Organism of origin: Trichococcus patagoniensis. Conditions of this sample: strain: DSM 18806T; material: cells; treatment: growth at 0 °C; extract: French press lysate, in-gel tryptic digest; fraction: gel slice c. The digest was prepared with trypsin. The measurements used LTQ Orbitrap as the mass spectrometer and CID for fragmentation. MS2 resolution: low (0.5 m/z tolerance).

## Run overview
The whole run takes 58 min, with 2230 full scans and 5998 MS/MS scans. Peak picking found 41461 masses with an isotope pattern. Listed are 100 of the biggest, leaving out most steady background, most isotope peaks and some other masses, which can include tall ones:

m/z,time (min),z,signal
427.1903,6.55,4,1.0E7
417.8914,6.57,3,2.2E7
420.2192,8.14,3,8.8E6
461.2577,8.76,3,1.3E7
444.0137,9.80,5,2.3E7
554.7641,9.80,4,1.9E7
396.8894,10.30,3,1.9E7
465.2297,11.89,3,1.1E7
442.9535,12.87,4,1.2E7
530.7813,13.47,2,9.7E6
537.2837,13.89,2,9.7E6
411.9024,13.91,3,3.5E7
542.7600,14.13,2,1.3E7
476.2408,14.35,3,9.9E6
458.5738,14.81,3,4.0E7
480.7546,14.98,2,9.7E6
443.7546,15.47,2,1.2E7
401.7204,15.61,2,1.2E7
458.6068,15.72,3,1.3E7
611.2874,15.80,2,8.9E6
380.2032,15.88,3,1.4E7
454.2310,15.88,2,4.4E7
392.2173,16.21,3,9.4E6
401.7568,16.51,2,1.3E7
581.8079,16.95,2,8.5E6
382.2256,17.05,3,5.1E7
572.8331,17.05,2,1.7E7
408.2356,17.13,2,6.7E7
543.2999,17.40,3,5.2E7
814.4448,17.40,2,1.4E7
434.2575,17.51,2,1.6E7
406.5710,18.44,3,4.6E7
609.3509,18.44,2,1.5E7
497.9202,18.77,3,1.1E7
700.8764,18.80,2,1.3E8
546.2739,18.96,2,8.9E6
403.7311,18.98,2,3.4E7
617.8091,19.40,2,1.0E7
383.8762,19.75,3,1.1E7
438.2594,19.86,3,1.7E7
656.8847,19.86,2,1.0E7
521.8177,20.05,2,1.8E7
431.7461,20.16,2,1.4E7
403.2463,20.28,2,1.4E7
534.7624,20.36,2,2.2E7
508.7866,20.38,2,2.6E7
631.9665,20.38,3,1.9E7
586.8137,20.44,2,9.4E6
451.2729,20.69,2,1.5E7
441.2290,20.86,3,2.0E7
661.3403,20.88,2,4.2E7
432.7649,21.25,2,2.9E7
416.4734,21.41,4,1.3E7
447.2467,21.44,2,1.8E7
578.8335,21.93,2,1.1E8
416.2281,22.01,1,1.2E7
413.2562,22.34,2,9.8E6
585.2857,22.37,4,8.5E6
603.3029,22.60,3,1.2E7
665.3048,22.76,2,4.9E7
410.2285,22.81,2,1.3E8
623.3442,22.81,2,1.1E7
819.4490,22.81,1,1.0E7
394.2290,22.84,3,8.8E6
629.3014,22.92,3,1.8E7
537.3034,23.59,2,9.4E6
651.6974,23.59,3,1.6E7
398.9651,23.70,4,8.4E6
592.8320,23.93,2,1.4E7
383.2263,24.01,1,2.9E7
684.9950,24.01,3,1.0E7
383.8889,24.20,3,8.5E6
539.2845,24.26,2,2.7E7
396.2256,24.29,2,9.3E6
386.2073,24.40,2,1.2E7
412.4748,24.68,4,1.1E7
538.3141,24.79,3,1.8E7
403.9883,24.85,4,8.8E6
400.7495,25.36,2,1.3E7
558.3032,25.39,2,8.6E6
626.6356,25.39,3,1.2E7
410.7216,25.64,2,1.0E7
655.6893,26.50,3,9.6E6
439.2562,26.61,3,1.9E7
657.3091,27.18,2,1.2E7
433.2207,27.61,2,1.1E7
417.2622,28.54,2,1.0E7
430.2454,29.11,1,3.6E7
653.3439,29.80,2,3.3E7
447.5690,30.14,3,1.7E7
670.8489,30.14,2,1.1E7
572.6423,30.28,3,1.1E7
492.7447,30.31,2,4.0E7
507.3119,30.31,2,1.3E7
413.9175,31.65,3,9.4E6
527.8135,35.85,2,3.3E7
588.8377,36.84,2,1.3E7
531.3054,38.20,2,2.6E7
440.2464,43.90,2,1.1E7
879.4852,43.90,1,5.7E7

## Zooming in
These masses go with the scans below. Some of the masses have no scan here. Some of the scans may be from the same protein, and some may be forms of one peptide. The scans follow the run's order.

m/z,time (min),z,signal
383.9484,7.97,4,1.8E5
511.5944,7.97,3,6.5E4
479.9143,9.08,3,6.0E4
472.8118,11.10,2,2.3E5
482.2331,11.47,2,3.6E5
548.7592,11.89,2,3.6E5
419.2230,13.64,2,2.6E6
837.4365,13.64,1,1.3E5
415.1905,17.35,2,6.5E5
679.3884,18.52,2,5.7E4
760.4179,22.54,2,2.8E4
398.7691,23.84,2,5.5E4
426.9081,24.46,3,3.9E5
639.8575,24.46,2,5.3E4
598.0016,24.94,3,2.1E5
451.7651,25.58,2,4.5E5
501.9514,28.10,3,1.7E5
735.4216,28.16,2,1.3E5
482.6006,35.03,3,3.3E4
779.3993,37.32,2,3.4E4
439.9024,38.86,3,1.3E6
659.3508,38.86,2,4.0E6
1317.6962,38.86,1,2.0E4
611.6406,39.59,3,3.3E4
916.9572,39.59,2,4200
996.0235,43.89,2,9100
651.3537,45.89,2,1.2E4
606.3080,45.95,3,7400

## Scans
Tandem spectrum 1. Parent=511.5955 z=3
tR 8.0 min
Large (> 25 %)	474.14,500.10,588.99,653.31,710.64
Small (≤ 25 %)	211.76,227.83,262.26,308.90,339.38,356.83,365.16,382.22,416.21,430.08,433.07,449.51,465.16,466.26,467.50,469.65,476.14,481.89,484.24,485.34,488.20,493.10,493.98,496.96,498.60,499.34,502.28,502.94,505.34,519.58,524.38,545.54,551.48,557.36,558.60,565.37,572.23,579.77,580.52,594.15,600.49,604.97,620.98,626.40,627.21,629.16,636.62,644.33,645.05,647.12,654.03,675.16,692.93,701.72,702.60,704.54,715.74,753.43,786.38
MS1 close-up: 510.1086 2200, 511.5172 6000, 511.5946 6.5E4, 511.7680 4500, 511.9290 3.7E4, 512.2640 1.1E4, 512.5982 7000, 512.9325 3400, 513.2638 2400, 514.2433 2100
ID: INEETDGVRKESR, probability 0.99
Protein: Cell division initiation protein (C8U37_101126, A0A2T5IR43)
Fragment assignments:
ion	m/z
y2	262.26
y7 2+	416.21
b8 2+ or y11-H2O 3+	430.08
y8 2+ or y12 3+	474.14
y4-NH3	502.28
y9 2+	524.38
y10 2+	588.99
b11 2+	636.62
y11 2+	653.31
y12 2+	710.64

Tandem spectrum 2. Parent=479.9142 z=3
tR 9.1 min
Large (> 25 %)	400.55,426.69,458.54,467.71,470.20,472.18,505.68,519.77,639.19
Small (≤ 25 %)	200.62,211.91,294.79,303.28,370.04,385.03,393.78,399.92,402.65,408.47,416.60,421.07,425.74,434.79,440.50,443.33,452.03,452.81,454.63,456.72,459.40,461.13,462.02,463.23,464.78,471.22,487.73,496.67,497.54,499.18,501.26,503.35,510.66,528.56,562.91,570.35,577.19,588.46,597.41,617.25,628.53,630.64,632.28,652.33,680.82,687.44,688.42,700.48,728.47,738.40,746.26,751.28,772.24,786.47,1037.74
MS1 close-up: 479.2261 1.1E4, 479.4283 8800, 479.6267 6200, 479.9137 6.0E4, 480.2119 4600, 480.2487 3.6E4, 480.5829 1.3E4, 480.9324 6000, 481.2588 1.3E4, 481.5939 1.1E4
ID: RGKYM[+15.9949]SEAVPAGR, probability 0.99
Protein: Malonyl CoA-acyl carrier protein transacylase (C8U37_10976, A0A2T5IKG3)
Fragment assignments:
ion	m/z
y3	303.28
y8-H2O 2+	385.03
y8 2+	393.78
y4	400.55
b7 2+	434.79
y9-H2O 2+	458.54
y9 2+	467.71
b8 2+	470.20
b9 2+	519.77
y6	570.35
b5	652.33
y8	786.47

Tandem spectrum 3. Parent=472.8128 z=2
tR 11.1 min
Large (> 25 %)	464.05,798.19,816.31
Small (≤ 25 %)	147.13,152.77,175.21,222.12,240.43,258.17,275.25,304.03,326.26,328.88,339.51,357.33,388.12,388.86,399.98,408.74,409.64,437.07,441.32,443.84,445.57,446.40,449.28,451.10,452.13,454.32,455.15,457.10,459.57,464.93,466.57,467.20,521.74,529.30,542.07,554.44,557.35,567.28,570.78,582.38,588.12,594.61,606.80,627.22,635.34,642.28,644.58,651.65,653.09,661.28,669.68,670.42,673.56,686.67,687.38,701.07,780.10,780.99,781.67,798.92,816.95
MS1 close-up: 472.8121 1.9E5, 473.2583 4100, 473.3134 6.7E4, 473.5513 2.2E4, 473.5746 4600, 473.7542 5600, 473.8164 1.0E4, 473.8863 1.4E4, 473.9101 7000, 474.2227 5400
ID: KEVSILKK, probability 0.99
Protein: Small ribosomal subunit protein uS2 (rpsB, A0A2T5IKB4)
Fragment assignments:
ion	m/z
y1	147.13
y2	275.25
b3	357.33
y3	388.12
precursor-H2O 2+	464.05
b5	557.35
b6	670.42
y6	687.38
b7	798.19
y7	816.31

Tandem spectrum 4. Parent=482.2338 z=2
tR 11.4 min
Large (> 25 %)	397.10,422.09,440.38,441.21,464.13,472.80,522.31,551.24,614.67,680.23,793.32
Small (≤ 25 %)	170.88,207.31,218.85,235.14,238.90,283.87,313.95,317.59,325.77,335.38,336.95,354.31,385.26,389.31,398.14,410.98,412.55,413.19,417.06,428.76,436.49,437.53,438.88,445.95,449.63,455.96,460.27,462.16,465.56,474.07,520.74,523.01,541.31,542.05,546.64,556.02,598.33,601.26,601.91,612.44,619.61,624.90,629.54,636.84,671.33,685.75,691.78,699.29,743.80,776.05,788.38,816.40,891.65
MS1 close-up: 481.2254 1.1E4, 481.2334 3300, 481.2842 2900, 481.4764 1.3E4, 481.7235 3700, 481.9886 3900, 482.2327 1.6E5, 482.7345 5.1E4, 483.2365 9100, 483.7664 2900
ID: AVIEESC[+57.0215]R, probability 0.99
Protein: Malonyl CoA-acyl carrier protein transacylase (C8U37_10976, A0A2T5IKG3)
Fragment assignments:
ion	m/z
b2	170.88
y2	335.38
a4	385.26
y6 2+	397.10
b4	413.19
y3	422.09
b5	542.05
y4	551.24
a6	601.26
y5	680.23
y6	793.32

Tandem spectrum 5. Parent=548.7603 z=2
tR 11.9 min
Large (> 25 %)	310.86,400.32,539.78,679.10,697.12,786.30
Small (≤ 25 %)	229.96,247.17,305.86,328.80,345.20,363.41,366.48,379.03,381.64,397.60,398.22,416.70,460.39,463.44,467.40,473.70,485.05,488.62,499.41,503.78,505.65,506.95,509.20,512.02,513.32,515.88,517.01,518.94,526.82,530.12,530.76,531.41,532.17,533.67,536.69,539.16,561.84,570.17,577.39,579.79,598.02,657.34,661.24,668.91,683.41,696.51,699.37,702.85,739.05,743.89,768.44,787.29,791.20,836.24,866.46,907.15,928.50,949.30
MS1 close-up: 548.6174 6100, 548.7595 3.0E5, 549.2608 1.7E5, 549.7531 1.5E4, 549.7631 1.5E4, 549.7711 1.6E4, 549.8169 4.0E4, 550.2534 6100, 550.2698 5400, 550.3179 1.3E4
Relative to scan 2, the neutral mass is about 341.21 Da lighter. Recurring here: scan 2's y4, y6 and y8. Moved by the same mass: that scan's b5 to 310.86 (b2 here).
ID: YM[+15.9949]SEAVPAGR, probability 0.99
Protein: Malonyl CoA-acyl carrier protein transacylase (C8U37_10976, A0A2T5IKG3)
Fragment assignments:
ion	m/z
b2	310.86
y4	400.32
y5	499.41
b4	526.82
precursor-H2O 2+	539.78
y6	570.17
b5	598.02
b6-H2O	679.10
b6	697.12
y7	699.37
y8	786.30
y8 iso1	787.29

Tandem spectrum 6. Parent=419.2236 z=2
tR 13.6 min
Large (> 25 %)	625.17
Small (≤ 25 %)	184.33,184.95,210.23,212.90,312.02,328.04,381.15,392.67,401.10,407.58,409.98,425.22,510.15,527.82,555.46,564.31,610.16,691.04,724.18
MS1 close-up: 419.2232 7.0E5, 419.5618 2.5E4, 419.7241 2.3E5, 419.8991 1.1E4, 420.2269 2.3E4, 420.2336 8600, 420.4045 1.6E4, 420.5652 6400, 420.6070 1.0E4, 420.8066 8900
ID: LVDEAYK, probability 0.99
Protein: Small ribosomal subunit protein uS2 (rpsB, A0A2T5IKB4)
Fragment assignments:
ion	m/z
a2	184.95
b2	212.90
y5	625.17
y6	724.18

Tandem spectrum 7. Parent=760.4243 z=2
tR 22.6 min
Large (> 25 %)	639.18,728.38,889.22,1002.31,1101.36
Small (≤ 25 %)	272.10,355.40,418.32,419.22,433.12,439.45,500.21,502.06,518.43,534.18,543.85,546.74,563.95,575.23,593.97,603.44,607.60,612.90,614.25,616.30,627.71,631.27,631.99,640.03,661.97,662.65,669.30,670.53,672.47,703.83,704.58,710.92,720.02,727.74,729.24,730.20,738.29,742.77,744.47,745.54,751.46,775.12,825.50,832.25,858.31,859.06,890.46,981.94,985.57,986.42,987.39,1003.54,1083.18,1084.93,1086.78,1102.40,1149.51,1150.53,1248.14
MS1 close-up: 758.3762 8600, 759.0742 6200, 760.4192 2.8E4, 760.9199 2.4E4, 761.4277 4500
ID: LEKFLGGIKDM[+15.9949]PR, probability 0.99
Protein: Small ribosomal subunit protein uS2 (rpsB, A0A2T5IKB4)
Fragment assignments:
ion	m/z
y2	272.10
y3	419.22
b4-H2O	500.21
y4	534.18
y10 2+	575.23
b5-NH3	614.25
b5	631.27
y11 2+	639.18
y12 2+	703.83
b7-NH3	728.38
b7-NH3 iso1	729.24
precursor-H2O 2+	751.46
y7	832.25
b8	858.31
y8	889.22
b9	986.42
b9 iso1	987.39
y9	1002.31
b10	1101.36
b10 iso1	1102.40
y10	1149.51
y10 iso1	1150.53

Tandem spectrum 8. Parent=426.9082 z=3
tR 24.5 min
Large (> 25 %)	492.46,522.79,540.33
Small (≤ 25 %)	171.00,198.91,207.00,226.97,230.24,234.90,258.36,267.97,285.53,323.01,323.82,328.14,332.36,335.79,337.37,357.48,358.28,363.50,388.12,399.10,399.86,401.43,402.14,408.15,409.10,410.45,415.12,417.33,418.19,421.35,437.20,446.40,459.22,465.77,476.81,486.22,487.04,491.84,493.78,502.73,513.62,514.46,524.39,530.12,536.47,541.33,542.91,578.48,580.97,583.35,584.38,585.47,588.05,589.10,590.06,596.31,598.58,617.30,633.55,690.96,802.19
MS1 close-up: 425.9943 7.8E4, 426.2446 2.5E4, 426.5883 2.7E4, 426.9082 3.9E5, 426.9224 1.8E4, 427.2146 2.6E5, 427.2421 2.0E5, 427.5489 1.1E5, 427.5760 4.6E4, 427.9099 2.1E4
ID: SFNKTLEALQK, probability 0.99
Protein: Malonyl CoA-acyl carrier protein transacylase (C8U37_10976, A0A2T5IKG3)
Fragment assignments:
ion	m/z
a2	207.00
b2	234.90
y3	388.12
y4	459.22
y8 2+	465.77
y9 2+	522.79
y5	588.05
y5 iso1	589.10
y10 2+	596.31

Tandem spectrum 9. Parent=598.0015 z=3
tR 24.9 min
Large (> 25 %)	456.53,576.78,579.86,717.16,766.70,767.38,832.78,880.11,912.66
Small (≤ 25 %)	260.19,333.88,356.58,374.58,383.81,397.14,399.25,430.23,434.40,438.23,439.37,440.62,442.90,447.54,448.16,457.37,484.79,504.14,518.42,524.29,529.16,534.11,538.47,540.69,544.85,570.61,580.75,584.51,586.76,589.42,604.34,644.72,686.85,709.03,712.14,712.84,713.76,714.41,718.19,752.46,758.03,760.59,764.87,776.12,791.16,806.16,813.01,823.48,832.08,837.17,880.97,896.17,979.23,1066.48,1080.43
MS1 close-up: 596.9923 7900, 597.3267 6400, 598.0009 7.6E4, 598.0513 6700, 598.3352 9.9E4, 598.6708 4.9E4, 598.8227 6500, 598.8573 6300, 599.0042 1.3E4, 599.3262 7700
ID: KINKEVTVYNVEDLK, probability 0.99
Protein: Malonyl CoA-acyl carrier protein transacylase (C8U37_10976, A0A2T5IKG3)
Fragment assignments:
ion	m/z
y2	260.19
b6 2+	356.58
b11 3+	430.23
y7 2+	440.62
b8-H2O 2+	447.54
b8 2+	456.53
y4	504.14
b9-H2O 2+	529.16
b9 2+	538.47
y9 2+	540.69
b11 2+	644.72
b6	712.14
y6	717.16
y6 iso1	718.19
b13 2+	766.70
y13 2+	776.12
b14 2+ or y14-H2O 2+	823.48
y14 2+	832.78
y7	880.11
y7 iso1	880.97
y8	979.23
y9	1080.43

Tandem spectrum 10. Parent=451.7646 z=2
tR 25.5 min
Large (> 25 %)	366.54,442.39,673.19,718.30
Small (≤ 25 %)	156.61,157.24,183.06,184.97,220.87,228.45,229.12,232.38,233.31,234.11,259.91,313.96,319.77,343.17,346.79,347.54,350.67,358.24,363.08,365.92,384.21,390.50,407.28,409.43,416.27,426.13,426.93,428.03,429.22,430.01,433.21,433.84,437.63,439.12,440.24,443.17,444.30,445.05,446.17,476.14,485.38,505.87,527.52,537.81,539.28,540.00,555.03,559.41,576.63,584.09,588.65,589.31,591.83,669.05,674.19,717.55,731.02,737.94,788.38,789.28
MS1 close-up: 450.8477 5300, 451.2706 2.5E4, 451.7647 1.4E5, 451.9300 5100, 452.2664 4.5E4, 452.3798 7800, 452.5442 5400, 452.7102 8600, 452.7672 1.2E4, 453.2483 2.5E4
ID: AIEILESK, probability 0.99
Protein: Malonyl CoA-acyl carrier protein transacylase (C8U37_10976, A0A2T5IKG3)
Fragment assignments:
ion	m/z
b2	184.97
y2	234.11
b3	313.96
y3	363.08
b4	426.93
precursor-H2O 2+	442.39
y4	476.14
b5	540.00
y5	589.31
b6	669.05
y6	718.30

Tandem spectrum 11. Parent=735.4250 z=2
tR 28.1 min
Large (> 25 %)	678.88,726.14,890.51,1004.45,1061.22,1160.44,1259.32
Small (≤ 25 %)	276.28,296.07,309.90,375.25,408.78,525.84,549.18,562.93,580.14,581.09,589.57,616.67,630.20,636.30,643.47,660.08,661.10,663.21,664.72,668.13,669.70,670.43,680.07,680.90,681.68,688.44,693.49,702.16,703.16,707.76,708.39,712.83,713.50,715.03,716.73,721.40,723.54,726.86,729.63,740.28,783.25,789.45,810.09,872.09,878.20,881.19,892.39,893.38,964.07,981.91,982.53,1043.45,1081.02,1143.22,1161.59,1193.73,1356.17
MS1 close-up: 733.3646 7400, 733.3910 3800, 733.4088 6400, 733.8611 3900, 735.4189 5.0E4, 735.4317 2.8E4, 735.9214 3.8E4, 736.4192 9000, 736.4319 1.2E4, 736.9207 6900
ID: IPVVGNTEATIVTR, probability 0.99
Protein: Malonyl CoA-acyl carrier protein transacylase (C8U37_10976, A0A2T5IKG3)
Fragment assignments:
ion	m/z
b3	309.90
b6-NH3	562.93
b6	580.14
b6 iso1	581.09
y12 2+	630.20
y6	660.08
y6 iso1	661.10
b7-H2O	663.21
y13 2+	678.88
b7	680.90
precursor-H2O 2+	726.14
y7	789.45
b8	810.09
y8-H2O	872.09
b9	881.19
b10-H2O	964.07
y9	1004.45
y10	1061.22
y11-NH3	1143.22
y11	1160.44
y11 iso1	1161.59
y12	1259.32

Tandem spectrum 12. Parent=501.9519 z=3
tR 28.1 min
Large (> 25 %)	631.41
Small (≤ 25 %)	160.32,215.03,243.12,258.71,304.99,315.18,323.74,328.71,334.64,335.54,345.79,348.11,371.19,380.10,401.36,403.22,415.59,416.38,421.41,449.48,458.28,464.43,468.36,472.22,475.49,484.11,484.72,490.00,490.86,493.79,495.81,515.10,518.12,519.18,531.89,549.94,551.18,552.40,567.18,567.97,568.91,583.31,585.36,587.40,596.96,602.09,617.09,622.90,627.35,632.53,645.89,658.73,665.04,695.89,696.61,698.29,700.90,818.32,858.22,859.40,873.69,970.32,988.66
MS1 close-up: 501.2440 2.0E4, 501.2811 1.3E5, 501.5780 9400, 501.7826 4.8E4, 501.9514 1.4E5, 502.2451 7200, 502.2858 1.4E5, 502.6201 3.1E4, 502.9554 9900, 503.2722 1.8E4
Compared with scan 7, this peptide measures about 16.00 Da lighter. The peaks in common include that scan's b8. Shifted by that mass, divided by the ion's charge: scan 7's y3 to 403.22, y10 2+ to 567.18, y12 2+ to 695.89.
ID: LEKFLGGIKDMPR, probability 0.99
Protein: Small ribosomal subunit protein uS2 (rpsB, A0A2T5IKB4)
Fragment assignments:
ion	m/z
a2	215.03
b2	243.12
b3	371.19
y3	403.22
y11 3+ or b8-NH3 2+	421.41
y9 2+ or b9 2+	493.79
precursor-H2O 3+	495.81
y4 or b4	518.12
y10 2+	567.18
b5 or y11 2+	631.41
y12 2+	695.89
b8	858.22
b8 iso1	859.40

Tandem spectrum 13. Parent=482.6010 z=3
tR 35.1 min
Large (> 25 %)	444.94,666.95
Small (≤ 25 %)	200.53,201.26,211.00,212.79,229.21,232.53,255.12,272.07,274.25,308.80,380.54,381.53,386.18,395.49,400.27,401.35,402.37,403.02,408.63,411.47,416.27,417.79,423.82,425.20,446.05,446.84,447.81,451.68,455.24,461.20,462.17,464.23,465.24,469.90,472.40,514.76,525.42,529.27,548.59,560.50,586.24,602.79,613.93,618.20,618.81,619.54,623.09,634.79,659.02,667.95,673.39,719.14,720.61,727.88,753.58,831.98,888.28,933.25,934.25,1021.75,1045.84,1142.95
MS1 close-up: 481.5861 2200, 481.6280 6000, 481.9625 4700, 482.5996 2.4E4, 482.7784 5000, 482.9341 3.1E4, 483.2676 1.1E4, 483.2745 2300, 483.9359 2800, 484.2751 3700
ID: IPDVM[+15.9949]FIVDPRK, probability 0.99
Protein: Small ribosomal subunit protein uS2 (rpsB, A0A2T5IKB4)
Fragment assignments:
ion	m/z
y3 2+	200.53
y3	400.27
b4	425.20
y11 3+	444.94
b9-H2O 2+	514.76
y10 2+	618.20
y11 2+	666.95
b6	719.14

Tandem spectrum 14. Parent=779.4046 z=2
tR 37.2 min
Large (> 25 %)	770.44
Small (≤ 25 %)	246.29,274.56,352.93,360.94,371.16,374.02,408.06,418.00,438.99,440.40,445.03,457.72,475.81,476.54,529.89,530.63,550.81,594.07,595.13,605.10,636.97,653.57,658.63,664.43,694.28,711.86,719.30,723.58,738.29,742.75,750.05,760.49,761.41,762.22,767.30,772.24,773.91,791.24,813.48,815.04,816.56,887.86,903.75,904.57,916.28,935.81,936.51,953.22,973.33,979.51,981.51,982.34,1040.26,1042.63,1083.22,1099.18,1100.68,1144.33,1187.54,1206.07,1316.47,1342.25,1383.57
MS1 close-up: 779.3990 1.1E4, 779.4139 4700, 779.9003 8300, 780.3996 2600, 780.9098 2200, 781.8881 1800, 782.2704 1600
ID: QIESPVLWEDSVR, probability 0.99
Protein: Malonyl CoA-acyl carrier protein transacylase (C8U37_10976, A0A2T5IKG3)
Fragment assignments:
ion	m/z
y3	360.94
b3	371.16
y9 2+	550.81
y5	605.10
b7	767.30
precursor-H2O 2+	770.44
y6	791.24
y7	904.57
b8-NH3	936.51
b8	953.22
y9	1100.68
y10	1187.54
y11	1316.47
b12	1383.57

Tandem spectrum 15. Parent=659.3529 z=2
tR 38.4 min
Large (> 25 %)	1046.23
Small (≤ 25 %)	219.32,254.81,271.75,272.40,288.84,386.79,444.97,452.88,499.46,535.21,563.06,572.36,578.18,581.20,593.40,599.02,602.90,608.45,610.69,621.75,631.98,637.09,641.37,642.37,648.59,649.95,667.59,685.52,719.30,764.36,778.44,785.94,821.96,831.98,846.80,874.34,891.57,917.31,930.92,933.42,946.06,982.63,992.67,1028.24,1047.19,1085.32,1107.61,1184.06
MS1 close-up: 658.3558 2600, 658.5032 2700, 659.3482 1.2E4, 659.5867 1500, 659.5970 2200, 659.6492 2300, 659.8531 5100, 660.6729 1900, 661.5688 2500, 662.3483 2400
ID: IPDVM[+15.9949]FIVDPR, probability 0.99
Protein: Small ribosomal subunit protein uS2 (rpsB, A0A2T5IKB4)
Fragment assignments:
ion	m/z
y2-NH3	254.81
y2	271.75
y5	599.02
b7	831.98
b9	1046.23
b9 iso1	1047.19

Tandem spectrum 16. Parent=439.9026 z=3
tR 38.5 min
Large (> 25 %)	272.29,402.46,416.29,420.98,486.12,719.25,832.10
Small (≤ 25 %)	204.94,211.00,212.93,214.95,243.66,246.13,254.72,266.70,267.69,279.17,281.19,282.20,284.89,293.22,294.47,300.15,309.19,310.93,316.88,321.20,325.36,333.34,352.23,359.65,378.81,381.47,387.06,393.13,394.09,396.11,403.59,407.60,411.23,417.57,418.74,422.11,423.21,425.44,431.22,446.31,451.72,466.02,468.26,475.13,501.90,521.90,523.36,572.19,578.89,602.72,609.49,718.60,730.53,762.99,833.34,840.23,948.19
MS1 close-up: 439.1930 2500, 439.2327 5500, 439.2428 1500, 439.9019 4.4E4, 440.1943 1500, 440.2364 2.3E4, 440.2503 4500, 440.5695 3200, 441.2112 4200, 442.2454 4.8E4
Relative to scan 13, the neutral mass is about 128.10 Da lighter. Recurring here: that scan's b6. Moved by the same mass, divided by the ion's charge: scan 13's y3 to 272.29 (y2 here), y11 2+ to 602.72 (y10 2+ here).
ID: IPDVM[+15.9949]FIVDPR, probability 0.99
Protein: Small ribosomal subunit protein uS2 (rpsB, A0A2T5IKB4)
Fragment assignments:
ion	m/z
b2	211.00
y2	272.29
y3	387.06
b7 2+	416.29
b8 2+	466.02
y4-H2O	468.26
y4	486.12
b5 or b10 2+	572.19
y10 2+	602.72
b6	719.25
b7	832.10

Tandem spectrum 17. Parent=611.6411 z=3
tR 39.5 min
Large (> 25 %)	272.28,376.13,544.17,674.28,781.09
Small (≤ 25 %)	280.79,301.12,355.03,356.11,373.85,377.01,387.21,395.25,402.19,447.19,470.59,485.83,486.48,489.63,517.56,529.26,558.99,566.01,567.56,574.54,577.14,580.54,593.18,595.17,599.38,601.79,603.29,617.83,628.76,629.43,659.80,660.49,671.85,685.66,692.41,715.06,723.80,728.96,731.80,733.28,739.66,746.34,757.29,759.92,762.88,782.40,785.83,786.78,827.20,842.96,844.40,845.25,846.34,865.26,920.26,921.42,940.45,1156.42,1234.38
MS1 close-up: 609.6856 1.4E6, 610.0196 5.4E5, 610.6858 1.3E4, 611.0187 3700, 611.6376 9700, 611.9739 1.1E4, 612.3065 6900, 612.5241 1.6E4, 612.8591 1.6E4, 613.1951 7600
Against scan 16, this peptide measures about 515.22 Da heavier. The peaks in common include that scan's y2 and y3. Moved by the same mass, divided by the ion's charge: scan 16's b6 to 1234.38 (b10 here), b7 2+ to 674.28 (b11 2+ here), b8 2+ to 723.80 (b12 2+ here).
ID: DM[+15.9949]PRIPDVM[+15.9949]FIVDPR, probability 0.99
Protein: Small ribosomal subunit protein uS2 (rpsB, A0A2T5IKB4)
Fragment assignments:
ion	m/z
y2	272.28
y6 2+	373.85
y3	387.21
y7 2+	447.19
b9 2+	544.17
y5	599.38
b10 2+	617.83
b5	629.43
y11 2+	659.80
b11 2+	674.28
b12 2+	723.80
y6	746.34
b13 2+	781.09
y13 2+	785.83
b8	940.45
b10	1234.38

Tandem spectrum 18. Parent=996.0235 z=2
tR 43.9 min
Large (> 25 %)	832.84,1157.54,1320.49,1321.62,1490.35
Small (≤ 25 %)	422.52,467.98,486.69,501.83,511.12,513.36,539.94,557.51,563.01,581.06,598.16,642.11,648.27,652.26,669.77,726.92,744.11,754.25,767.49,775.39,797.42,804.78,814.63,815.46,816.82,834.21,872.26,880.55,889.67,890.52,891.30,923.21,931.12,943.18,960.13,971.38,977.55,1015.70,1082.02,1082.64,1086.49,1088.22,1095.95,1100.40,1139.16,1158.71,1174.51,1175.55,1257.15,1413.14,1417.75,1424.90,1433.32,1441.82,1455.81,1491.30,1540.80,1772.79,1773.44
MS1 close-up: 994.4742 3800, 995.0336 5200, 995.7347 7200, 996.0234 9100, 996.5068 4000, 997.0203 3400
ID: no peptide assigned

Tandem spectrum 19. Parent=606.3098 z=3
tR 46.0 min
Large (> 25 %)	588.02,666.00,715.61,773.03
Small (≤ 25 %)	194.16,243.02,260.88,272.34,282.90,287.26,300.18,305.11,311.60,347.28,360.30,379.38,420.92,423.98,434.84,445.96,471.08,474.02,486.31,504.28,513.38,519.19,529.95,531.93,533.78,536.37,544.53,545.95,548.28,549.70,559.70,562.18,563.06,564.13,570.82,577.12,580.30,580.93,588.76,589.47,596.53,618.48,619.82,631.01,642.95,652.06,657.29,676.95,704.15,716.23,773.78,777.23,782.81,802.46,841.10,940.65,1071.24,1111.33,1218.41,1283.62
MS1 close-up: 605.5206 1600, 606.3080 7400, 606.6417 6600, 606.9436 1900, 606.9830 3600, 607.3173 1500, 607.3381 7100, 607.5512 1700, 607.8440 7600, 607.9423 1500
Compared with scan 17, this peptide measures about 15.99 Da lighter. Recurring here: scan 17's b8 and y2. Moved by the same mass, divided by the ion's charge: scan 17's b9 2+ to 536.37, b11 2+ to 666.00, b12 2+ to 716.23, b13 2+ to 773.03.
ID: DM[+15.9949]PRIPDVMFIVDPR, probability 0.98
Protein: Small ribosomal subunit protein uS2 (rpsB, A0A2T5IKB4)
Fragment assignments:
ion	m/z
y3 2+	194.16
y2	272.34
y5 2+	300.18
b3	360.30
b8 2+	471.08
y4	486.31
b9 2+	536.37
b11 2+	666.00
b12 2+	716.23
b13 2+	773.03
b8	940.65

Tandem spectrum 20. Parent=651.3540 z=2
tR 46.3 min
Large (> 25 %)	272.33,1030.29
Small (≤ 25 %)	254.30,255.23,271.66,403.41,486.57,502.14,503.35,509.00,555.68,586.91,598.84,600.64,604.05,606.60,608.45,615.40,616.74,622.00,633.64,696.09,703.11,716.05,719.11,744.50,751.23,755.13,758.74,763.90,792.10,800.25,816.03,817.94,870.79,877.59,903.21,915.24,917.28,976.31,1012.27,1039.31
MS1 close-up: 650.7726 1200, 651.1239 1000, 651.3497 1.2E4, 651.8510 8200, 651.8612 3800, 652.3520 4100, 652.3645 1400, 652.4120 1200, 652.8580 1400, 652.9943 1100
Against scan 16, this peptide measures about 15.99 Da lighter. The peaks in common include scan 16's y2. Moved by the same mass: that scan's b6 to 703.11, b7 to 816.03.
ID: IPDVMFIVDPR, probability 0.95
Protein: Small ribosomal subunit protein uS2 (rpsB, A0A2T5IKB4)
Fragment assignments:
ion	m/z
y2	272.33
b6	703.11
b7	816.03
b8	915.24
b9	1030.29

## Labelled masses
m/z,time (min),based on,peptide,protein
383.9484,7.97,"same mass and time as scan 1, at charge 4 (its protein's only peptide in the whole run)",INEETDGVRKESR,Cell division initiation protein (A0A2T5IR43) (rests on one peptide)
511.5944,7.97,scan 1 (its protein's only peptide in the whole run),INEETDGVRKESR,Cell division initiation protein (A0A2T5IR43) (rests on one peptide)
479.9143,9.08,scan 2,RGKYM[+15.9949]SEAVPAGR,Malonyl CoA-acyl carrier protein transacylase (A0A2T5IKG3)
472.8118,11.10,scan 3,KEVSILKK,rpsB
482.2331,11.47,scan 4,AVIEESC[+57.0215]R,Malonyl CoA-acyl carrier protein transacylase (A0A2T5IKG3)
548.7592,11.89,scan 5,YM[+15.9949]SEAVPAGR,Malonyl CoA-acyl carrier protein transacylase (A0A2T5IKG3)
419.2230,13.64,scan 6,LVDEAYK,rpsB
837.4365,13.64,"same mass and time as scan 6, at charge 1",LVDEAYK,rpsB
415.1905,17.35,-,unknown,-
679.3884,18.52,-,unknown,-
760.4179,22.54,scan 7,LEKFLGGIKDM[+15.9949]PR,rpsB
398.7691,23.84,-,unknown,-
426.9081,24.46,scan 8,SFNKTLEALQK,Malonyl CoA-acyl carrier protein transacylase (A0A2T5IKG3)
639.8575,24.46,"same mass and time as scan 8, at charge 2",SFNKTLEALQK,Malonyl CoA-acyl carrier protein transacylase (A0A2T5IKG3)
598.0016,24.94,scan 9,KINKEVTVYNVEDLK,Malonyl CoA-acyl carrier protein transacylase (A0A2T5IKG3)
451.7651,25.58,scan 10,AIEILESK,Malonyl CoA-acyl carrier protein transacylase (A0A2T5IKG3)
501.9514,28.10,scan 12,LEKFLGGIKDMPR,rpsB
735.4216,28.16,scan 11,IPVVGNTEATIVTR,Malonyl CoA-acyl carrier protein transacylase (A0A2T5IKG3)
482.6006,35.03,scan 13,IPDVM[+15.9949]FIVDPRK,rpsB
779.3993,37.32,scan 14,QIESPVLWEDSVR,Malonyl CoA-acyl carrier protein transacylase (A0A2T5IKG3)
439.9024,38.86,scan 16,IPDVM[+15.9949]FIVDPR,rpsB
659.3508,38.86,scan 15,IPDVM[+15.9949]FIVDPR,rpsB
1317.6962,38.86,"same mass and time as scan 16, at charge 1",IPDVM[+15.9949]FIVDPR,rpsB
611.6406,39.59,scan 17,DM[+15.9949]PRIPDVM[+15.9949]FIVDPR,rpsB
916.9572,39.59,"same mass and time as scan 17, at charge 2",DM[+15.9949]PRIPDVM[+15.9949]FIVDPR,rpsB
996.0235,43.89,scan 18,unknown,-
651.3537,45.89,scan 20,IPDVMFIVDPR,rpsB
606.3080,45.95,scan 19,DM[+15.9949]PRIPDVMFIVDPR,rpsB

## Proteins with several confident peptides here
- Scans 2, 4, 5, 8, 9, 10, 11 and 14: 8 peptides of Malonyl CoA-acyl carrier protein transacylase (C8U37_10976, A0A2T5IKG3). These scans cover residues 114-126, 138-145, 176-183, 223-236, 246-258 and 283-308 of its 308 residues.
- Scans 3, 6, 7, 12, 13, 15, 16, 17, 19 and 20: 6 peptides of Small ribosomal subunit protein uS2 (rpsB, A0A2T5IKB4). These scans cover residues 49-55, 132-139 and 144-168 of its 261 residues.